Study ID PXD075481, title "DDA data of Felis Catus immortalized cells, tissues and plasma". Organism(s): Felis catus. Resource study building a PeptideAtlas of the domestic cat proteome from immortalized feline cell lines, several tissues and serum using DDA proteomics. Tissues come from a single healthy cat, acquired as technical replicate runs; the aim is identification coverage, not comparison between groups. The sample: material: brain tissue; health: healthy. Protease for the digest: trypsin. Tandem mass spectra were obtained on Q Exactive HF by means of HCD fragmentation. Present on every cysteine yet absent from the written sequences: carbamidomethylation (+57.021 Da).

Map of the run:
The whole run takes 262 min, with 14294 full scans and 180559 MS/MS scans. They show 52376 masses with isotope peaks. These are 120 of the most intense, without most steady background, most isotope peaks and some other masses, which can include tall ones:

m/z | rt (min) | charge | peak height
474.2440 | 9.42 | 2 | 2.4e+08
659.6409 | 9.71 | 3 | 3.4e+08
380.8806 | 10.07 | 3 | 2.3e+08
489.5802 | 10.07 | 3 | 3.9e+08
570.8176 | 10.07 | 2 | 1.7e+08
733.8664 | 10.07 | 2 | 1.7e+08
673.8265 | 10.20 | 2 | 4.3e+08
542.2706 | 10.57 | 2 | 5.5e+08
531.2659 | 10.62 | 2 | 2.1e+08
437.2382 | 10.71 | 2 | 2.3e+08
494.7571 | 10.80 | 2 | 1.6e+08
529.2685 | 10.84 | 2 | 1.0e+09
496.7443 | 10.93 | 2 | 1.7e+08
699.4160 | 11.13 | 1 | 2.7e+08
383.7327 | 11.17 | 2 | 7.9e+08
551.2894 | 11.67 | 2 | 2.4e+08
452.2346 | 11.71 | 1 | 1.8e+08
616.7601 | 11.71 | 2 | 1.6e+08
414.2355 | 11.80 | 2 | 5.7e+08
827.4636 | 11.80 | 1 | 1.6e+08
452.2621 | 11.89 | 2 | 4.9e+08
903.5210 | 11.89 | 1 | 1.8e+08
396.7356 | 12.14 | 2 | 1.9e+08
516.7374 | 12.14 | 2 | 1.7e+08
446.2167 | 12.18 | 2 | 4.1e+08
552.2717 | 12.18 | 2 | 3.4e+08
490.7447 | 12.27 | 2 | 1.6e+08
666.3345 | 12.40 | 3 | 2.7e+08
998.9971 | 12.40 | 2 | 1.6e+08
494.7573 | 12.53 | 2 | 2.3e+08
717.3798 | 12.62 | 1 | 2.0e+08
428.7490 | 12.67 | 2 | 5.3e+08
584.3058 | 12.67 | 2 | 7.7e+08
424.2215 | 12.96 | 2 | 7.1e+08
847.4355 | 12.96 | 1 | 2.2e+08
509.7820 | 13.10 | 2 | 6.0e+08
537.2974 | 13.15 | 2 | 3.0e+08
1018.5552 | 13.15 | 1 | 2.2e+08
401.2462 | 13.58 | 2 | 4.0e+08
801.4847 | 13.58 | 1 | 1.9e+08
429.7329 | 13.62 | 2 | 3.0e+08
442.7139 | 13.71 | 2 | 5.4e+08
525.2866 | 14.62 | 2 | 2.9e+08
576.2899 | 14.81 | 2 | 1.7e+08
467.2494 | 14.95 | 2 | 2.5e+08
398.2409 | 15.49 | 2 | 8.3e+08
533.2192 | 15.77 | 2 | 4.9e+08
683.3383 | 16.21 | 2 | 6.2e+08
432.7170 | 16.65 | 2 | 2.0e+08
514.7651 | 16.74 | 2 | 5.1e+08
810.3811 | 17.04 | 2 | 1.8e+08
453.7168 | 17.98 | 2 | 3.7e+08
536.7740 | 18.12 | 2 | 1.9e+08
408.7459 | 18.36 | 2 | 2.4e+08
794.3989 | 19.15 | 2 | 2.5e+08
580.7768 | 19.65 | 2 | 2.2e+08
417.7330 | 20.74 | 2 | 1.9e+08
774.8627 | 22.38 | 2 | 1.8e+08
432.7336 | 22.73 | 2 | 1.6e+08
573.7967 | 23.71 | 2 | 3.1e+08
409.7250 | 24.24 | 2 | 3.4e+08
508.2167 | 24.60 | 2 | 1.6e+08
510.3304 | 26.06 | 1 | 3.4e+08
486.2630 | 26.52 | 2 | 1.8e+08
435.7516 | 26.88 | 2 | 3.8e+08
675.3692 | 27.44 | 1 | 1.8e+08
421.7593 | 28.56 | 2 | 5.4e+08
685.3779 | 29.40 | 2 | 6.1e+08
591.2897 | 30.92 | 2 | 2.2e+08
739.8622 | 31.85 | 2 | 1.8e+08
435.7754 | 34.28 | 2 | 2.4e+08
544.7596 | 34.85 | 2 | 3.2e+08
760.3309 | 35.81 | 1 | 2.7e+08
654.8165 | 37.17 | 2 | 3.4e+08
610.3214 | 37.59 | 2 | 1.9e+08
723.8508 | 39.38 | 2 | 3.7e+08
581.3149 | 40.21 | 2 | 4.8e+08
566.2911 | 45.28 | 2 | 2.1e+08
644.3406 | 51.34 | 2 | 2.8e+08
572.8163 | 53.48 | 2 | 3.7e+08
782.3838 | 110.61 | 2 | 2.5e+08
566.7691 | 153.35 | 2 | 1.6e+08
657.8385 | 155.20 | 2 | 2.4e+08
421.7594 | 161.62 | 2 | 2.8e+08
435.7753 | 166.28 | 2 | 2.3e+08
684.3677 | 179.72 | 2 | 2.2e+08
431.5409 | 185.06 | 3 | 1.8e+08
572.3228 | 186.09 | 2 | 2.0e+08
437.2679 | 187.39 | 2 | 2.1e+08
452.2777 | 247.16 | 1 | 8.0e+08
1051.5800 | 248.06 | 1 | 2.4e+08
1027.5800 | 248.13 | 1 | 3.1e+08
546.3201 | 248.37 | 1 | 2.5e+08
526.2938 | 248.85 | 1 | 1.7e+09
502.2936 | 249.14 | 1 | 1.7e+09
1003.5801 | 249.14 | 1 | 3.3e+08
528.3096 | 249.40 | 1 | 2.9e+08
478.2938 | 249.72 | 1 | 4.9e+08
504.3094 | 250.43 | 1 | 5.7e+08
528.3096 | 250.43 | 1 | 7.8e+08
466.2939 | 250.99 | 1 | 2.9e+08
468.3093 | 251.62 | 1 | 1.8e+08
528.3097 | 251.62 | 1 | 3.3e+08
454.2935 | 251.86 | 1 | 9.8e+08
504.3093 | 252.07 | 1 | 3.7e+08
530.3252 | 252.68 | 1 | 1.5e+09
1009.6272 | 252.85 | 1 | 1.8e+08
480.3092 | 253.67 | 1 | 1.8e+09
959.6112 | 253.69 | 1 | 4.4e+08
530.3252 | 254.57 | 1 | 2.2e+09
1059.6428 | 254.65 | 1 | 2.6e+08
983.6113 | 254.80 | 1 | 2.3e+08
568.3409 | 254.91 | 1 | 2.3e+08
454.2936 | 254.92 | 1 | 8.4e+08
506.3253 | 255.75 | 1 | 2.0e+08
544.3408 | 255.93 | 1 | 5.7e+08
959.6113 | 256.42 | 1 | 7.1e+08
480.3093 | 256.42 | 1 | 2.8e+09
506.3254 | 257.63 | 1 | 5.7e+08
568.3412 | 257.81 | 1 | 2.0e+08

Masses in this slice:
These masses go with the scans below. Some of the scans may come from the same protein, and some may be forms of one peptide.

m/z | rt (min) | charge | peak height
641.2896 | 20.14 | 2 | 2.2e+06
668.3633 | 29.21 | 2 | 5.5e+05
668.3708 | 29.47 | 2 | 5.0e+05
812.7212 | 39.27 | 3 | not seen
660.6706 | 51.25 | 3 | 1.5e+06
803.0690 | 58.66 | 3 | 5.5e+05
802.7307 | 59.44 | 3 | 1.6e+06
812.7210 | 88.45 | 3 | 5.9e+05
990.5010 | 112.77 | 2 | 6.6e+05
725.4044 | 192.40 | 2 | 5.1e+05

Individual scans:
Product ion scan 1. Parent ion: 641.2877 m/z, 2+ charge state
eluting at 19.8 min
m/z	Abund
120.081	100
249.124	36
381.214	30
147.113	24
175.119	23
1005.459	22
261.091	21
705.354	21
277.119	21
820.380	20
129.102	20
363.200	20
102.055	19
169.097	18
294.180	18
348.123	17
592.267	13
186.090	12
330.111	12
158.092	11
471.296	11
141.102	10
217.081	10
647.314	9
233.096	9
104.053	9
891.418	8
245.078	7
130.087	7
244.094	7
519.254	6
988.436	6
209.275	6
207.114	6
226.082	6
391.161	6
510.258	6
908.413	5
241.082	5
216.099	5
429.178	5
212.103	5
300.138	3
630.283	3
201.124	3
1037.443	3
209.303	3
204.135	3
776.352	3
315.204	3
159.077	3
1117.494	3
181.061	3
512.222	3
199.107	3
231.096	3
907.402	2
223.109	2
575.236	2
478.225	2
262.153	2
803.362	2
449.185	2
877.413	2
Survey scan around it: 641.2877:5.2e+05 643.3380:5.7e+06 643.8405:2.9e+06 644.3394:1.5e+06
Ion assignments: 175.119: y1 +R, 262.153: y2 +S, 363.200: y3 +T, 478.225: y4 +D, 592.267: y5 +N, 705.354: y6 +L, 820.380: y7 +D, 891.418: y8 +A, 1005.459: y9 +N, 277.119: b2 +FE, 391.161: b3 +N, 158.092: y1-NH3, 988.436: y9-NH3, 249.124: a2, 216.099: int EN-CO, 217.081: int DT, 226.082: int EN-H2O, 244.094: int EN, 102.055: imm(E), 120.081: imm(F)
Proposed peptide: FENADLNDTSR
Certainty: 0.99
From: BCAS3 microtubule associated cell migration factor (BCAS3, A0ABI7YQD0)

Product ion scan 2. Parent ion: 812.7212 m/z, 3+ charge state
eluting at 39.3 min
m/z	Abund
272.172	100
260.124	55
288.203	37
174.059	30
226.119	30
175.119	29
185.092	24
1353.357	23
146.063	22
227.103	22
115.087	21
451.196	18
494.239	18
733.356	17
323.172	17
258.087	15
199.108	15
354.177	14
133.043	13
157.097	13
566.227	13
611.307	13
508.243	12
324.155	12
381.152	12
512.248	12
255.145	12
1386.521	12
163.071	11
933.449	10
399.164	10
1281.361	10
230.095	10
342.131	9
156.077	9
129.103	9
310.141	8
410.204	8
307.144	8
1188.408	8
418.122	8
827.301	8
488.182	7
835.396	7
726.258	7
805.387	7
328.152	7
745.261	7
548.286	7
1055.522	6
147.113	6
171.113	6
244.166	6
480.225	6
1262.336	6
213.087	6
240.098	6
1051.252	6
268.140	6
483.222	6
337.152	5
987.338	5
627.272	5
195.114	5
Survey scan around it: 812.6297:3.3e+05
Ion assignments: 163.071: y2 +SG, 260.124: y3 +P, 399.164: b4, 512.248: b5 +L, 835.396: b8 +PPE, 627.272: y6-H2O, 381.152: b4-H2O, 494.239: b5-H2O
Proposed peptide: SSHSLPPEPSPQPPQPQQEQPSG
Certainty: 0.60
From: a variant or close relative of phosphoinositide 5-phosphatase (SYNJ1, A0ABI7XMD3), if the peptide is right

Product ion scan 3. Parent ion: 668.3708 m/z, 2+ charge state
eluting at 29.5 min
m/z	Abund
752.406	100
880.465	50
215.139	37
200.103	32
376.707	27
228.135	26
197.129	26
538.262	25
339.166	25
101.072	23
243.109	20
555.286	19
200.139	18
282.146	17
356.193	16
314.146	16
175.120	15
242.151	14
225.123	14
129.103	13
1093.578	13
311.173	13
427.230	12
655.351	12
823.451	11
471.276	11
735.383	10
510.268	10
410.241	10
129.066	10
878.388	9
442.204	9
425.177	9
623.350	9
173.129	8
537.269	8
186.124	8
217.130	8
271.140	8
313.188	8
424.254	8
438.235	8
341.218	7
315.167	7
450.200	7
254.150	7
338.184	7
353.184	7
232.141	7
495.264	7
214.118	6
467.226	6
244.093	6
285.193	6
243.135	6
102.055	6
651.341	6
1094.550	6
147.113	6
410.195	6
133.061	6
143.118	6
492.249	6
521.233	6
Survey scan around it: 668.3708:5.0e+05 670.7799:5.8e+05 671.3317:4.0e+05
Ion assignments: 175.120: y1 +R, 471.276: y5, 655.351: y7 +PS, 752.406: y8 +P, 376.707: y8++, 823.451: y9 +A, 880.465: y10 +G, 1093.578: y13 +GGV, 243.135: b2 +EI, 735.383: y8-NH3, 510.268: y12-NH3++, 225.123: b2-H2O, 282.146: b3-H2O, 339.166: b4-H2O, 438.235: b5-H2O, 495.264: b6-H2O, 102.055: a1, 215.139: a2, 101.072: int GA-CO, 129.066: int GA, 200.103: int GAA, 214.118: int GGV, 228.135: int IGG, 271.140: int GGVG, 353.184: int APPS
Proposed peptide: EIGGVGAPPSPGAAR
Certainty: 0.90
From: phosphoinositide 5-phosphatase (SYNJ1, A0ABI7XMD3)

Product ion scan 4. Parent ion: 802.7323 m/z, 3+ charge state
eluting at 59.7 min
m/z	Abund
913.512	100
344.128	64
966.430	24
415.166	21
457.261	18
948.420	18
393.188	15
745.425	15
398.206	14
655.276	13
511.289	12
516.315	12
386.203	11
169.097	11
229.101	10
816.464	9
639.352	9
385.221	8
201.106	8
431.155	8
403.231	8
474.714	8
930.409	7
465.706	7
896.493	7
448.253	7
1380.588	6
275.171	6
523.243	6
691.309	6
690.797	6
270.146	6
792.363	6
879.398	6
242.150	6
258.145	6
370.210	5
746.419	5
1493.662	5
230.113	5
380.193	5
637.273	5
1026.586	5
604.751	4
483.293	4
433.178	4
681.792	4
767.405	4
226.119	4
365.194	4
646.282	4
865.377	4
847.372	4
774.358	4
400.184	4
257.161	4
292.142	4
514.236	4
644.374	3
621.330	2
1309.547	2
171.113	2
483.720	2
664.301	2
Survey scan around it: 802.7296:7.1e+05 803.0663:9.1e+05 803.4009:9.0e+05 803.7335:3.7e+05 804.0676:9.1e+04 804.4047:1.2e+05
Ion assignments: 275.171: y2 +QK, 403.231: y3 +Q, 516.315: y4 +L, 644.374: y5 +Q, 745.425: y6 +T, 816.464: y7 +A, 913.512: y8 +P, 457.261: y8++, 1026.586: y9 +L, 393.188: b4, 664.301: b7 +PSS, 792.363: b8 +Q, 879.398: b9 +S, 966.430: b10 +S, 483.720: b10++, 1309.547: b13 +PMD, 655.276: b13++, 1380.588: b14 +A, 690.797: b14++, 1493.662: b15 +L, 257.161: y2-H2O, 258.145: y2-NH3, 385.221: y3-H2O, 386.203: y3-NH3, 896.493: y8-NH3, 448.253: y8-H2O++, 774.358: b8-H2O, 948.420: b10-H2O, 474.714: b10-H2O++, 523.243: b11-H2O++, 681.792: b14-H2O++, 171.113: a2, 365.194: a4, 169.097: int PA, 201.106: int PM-CO, 229.101: int PM, 230.113: int TQ, 242.150: int QL, 270.146: int PAT, 292.142: int PGH, 344.128: int PMD, 370.210: int QLQ, 398.206: int PATQ, 400.184: int PSSQ, 415.166: int PMDA, 511.289: int PATQL
Proposed peptide: TPGHPSSQSSPMDALPATQLQQK
Certainty: 0.99
From: phosphoinositide 5-phosphatase (SYNJ1, A0ABI7XMD3)

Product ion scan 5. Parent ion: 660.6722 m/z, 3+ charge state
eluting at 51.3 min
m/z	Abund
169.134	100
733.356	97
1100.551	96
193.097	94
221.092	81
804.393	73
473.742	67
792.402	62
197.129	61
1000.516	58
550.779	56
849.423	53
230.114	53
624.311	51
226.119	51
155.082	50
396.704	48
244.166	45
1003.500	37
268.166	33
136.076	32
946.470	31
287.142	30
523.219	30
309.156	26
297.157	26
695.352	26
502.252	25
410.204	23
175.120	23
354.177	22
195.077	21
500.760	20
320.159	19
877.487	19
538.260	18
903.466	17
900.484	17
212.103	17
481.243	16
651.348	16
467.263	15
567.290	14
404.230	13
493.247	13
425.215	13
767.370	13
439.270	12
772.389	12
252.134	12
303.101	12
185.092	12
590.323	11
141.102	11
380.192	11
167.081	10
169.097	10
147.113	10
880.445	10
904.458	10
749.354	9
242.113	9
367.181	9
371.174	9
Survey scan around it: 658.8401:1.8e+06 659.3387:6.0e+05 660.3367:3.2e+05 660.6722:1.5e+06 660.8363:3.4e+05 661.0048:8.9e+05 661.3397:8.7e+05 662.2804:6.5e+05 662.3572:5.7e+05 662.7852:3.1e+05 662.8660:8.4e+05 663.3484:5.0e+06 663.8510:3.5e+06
Ion assignments: 175.120: y1 +R, 404.230: y4 +SAA, 567.290: y5 +Y, 624.311: y6 +G, 695.352: y7 +A, 792.402: y8 +P, 396.704: y8++, 849.423: y9 +G, 425.215: y9++, 946.470: y10 +P, 473.742: y10++, 1003.500: y11 +G, 502.252: y11++, 1100.551: y12 +P, 550.779: y12++, 230.114: b2 +TQ, 767.370: b8, 212.103: b2-H2O, 309.156: b3-H2O, 493.247: b5-H2O, 749.354: b8-H2O, 226.119: int GPA, 252.134: int PGP, 268.166: int GLP, 297.157: int PQA, 354.177: int PQAG, 380.192: int PGPAG, 410.204: int QPSP, 467.263: int PQAGL, 481.243: int PSPQA, 538.260: int PSPQAG, 136.076: imm(Y)
Proposed peptide: TQPSPQAGLPGPGPAGYSAAR
Certainty: 0.99
From: phosphoinositide 5-phosphatase (SYNJ1, A0ABI7XMD3)

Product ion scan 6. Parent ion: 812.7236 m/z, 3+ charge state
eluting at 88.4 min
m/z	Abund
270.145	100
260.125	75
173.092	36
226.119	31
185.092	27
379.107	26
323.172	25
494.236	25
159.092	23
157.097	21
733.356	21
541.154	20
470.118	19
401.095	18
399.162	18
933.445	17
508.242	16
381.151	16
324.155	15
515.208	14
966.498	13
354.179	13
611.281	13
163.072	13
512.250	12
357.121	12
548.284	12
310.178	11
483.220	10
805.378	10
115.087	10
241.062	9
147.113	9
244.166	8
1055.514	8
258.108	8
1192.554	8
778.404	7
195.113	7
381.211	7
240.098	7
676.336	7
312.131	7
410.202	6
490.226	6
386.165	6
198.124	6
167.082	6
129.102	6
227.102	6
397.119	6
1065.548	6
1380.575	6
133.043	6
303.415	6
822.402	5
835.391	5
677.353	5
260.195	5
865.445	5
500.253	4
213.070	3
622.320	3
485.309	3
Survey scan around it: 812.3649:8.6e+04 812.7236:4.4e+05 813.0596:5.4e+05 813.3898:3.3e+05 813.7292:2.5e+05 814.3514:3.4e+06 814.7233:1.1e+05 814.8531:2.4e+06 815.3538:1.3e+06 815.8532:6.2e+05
Ion assignments: 163.072: y2 +SG, 260.125: y3 +P, 1192.554: y11, 312.131: b3 +SSH, 399.162: b4 +S, 512.250: b5 +L, 835.391: b8 +PPE, 381.151: b4-H2O, 494.236: b5-H2O
Proposed peptide: SSHSLPPEPSPQPPQPQQEQPSG
Certainty: 0.90
From: a variant or close relative of phosphoinositide 5-phosphatase (SYNJ1, A0ABI7XMD3)

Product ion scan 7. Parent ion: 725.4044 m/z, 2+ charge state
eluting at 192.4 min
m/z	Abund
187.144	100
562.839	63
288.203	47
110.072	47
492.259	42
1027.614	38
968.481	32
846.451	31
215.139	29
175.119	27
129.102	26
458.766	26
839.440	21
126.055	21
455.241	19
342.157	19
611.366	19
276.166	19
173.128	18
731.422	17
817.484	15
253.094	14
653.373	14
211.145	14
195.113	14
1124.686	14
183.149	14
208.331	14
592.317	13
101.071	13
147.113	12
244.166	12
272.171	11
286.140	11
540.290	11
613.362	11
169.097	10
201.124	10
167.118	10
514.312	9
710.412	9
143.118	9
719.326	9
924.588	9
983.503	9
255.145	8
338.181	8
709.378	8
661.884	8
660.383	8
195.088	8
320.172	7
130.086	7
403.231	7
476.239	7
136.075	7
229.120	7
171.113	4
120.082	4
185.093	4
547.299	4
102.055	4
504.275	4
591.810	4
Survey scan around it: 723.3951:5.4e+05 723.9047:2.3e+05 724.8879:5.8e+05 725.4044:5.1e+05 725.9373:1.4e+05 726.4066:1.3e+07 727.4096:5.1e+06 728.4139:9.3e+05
Ion assignments: 175.119: y1 +R, 276.166: y2 +T, 504.275: y4 +VE, 817.484: y7 +SLI, 1027.614: y9 +PL, 514.312: y9++, 1124.686: y10 +P, 562.839: y10++, 611.366: y11++ +P, 229.120: b2 +LD, 201.124: a2, 102.055: imm(E)
Proposed peptide: LDPPPLSLIVETR
Certainty: 0.90
From: phosphoinositide 5-phosphatase (SYNJ1, A0ABI7XMD3)

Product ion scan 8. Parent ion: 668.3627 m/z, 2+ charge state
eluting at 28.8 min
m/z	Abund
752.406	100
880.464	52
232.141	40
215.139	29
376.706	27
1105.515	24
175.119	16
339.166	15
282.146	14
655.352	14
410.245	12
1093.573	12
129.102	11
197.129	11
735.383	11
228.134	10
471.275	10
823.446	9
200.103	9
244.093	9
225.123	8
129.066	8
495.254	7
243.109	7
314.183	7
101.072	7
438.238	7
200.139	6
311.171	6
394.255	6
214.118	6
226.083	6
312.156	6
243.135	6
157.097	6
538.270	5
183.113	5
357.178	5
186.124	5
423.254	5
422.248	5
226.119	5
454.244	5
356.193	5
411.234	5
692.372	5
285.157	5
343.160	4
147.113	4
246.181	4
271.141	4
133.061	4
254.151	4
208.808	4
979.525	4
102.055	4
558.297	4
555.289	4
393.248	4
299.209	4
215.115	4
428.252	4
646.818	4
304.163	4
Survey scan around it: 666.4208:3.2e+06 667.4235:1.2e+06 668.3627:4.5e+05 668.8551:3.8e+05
Same precursor as scan 3. Shared peaks include scan 3's y1, y5, y7, y8, y8++, y9, y10 and y13.
Ion assignments: 175.119: y1 +R, 471.275: y5, 558.297: y6 +S, 655.352: y7 +P, 752.406: y8 +P, 376.706: y8++, 823.446: y9 +A, 880.464: y10 +G, 979.525: y11 +V, 1093.573: y13 +GG, 243.135: b2 +EI, 357.178: b4 +GG, 454.244: y5-NH3, 735.383: y8-NH3, 225.123: b2-H2O, 282.146: b3-H2O, 339.166: b4-H2O, 438.238: b5-H2O, 495.254: b6-H2O, 102.055: a1, 215.139: a2, 101.072: int GA-CO, 129.066: int GA, 129.102: int GV-CO, 157.097: int GV, 200.103: int GAA, 214.118: int GGV, 226.119: int GAP, 228.134: int IGG, 271.141: int GGVG, 285.157: int GVGA
Proposed peptide: EIGGVGAPPSPGAAR
Certainty: 0.99
From: phosphoinositide 5-phosphatase (SYNJ1, A0ABI7XMD3)

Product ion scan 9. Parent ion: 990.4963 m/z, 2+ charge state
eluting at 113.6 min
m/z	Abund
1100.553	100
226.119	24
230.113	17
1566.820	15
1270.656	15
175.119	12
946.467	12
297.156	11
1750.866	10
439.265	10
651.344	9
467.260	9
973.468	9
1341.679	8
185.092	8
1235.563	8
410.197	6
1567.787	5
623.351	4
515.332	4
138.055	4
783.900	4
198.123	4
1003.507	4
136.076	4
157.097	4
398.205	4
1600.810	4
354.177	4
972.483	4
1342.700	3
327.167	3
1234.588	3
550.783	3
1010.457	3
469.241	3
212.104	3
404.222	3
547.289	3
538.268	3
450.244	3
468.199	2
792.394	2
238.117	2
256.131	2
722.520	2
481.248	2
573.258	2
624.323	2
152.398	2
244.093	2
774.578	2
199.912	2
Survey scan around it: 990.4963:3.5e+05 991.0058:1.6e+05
Same neutral mass as scan 5, at another charge, but 62 min later. Shared peaks include that scan's b2, y1, y4, y8, y10, y11, y12 and y12++.
Ion assignments: 175.119: y1 +R, 404.222: y4 +SAA, 792.394: y8, 946.467: y10 +PG, 1003.507: y11 +G, 1100.553: y12 +P, 550.783: y12++, 1270.656: y14 +GL, 1341.679: y15 +A, 1566.820: y17 +PQ, 783.900: y17++, 1750.866: y19 +PS, 230.113: b2 +TQ, 327.167: b3 +P, 212.104: b2-H2O, 157.097: int PS-CO, 185.092: int PS, 198.123: int QP-CO, 226.119: int QP, 297.156: int PQA, 354.177: int PQAG, 467.260: int PQAGL, 136.076: imm(Y)
Proposed peptide: TQPSPQAGLPGPGPAGYSAAR
Certainty: 0.99
From: phosphoinositide 5-phosphatase (SYNJ1, A0ABI7XMD3)

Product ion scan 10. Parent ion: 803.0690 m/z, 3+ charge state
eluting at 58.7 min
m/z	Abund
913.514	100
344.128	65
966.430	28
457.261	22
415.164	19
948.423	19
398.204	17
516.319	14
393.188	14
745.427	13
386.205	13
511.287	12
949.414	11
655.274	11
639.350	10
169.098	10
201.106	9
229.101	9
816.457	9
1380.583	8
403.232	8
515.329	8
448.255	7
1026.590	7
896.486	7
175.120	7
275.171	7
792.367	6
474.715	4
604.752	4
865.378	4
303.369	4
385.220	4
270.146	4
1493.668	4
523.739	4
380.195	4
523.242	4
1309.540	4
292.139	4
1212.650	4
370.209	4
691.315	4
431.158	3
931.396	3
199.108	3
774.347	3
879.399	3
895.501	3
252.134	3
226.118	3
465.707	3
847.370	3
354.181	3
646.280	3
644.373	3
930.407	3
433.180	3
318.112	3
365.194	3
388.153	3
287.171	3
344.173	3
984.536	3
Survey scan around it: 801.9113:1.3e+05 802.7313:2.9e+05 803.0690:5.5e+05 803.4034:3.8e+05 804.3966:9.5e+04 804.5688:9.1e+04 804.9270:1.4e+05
Ion assignments: 275.171: y2 +QK, 403.232: y3 +Q, 516.319: y4 +L, 644.373: y5 +Q, 745.427: y6 +T, 816.457: y7 +A, 913.514: y8 +P, 457.261: y8++, 1026.590: y9 +L, 1212.650: y11 +DA, 199.108: b2 +TP, 393.188: b4 +GH, 792.367: b8, 879.399: b9 +S, 966.430: b10 +S, 1309.540: b13 +PMD, 655.274: b13++, 1380.583: b14 +A, 1493.668: b15 +L, 385.220: y3-H2O, 386.205: y3-NH3, 895.501: y8-H2O, 896.486: y8-NH3, 448.255: y8-H2O++, 774.347: b8-H2O, 948.423: b10-H2O, 949.414: b10-NH3, 474.715: b10-H2O++, 523.242: b11-H2O++, 523.739: b11-NH3++, 646.280: b13-H2O++, 365.194: a4, 169.098: int PA, 201.106: int PM-CO, 229.101: int PM, 252.134: int PAT-H2O, 270.146: int PAT, 292.139: int PGH, 318.112: int MDA, 344.128: int PMD, 370.209: int QLQ, 398.204: int PATQ, 415.164: int PMDA, 431.158: int SPMD, 511.287: int PATQL, 639.350: int PATQLQ
Proposed peptide: TPGHPSSQSSPMDALPATQLQQK selected as M+1
Certainty: 0.99
From: phosphoinositide 5-phosphatase (SYNJ1, A0ABI7XMD3)

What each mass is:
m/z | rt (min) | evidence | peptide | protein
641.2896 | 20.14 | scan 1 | FENADLNDTSR | BCAS3
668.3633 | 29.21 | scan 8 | EIGGVGAPPSPGAAR | SYNJ1
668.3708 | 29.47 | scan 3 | EIGGVGAPPSPGAAR | SYNJ1
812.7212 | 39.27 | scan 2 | SSHSLPPEPSPQPPQPQQEQPSG (uncertain) | a variant or close relative of SYNJ1, if the peptide is right
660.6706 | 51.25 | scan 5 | TQPSPQAGLPGPGPAGYSAAR | SYNJ1
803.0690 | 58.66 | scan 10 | TPGHPSSQSSPMDALPATQLQQK selected as M+1 | SYNJ1
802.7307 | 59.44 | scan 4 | TPGHPSSQSSPMDALPATQLQQK | SYNJ1
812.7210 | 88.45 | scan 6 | SSHSLPPEPSPQPPQPQQEQPSG | a variant or close relative of SYNJ1
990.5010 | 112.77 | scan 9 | TQPSPQAGLPGPGPAGYSAAR | SYNJ1
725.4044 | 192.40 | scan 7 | LDPPPLSLIVETR | SYNJ1

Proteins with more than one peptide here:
- Scans 3, 4, 5, 6, 7, 8, 9 and 10: 5 peptides of phosphoinositide 5-phosphatase (SYNJ1, A0ABI7XMD3) or of its close relatives. Scan 2 may belong here too.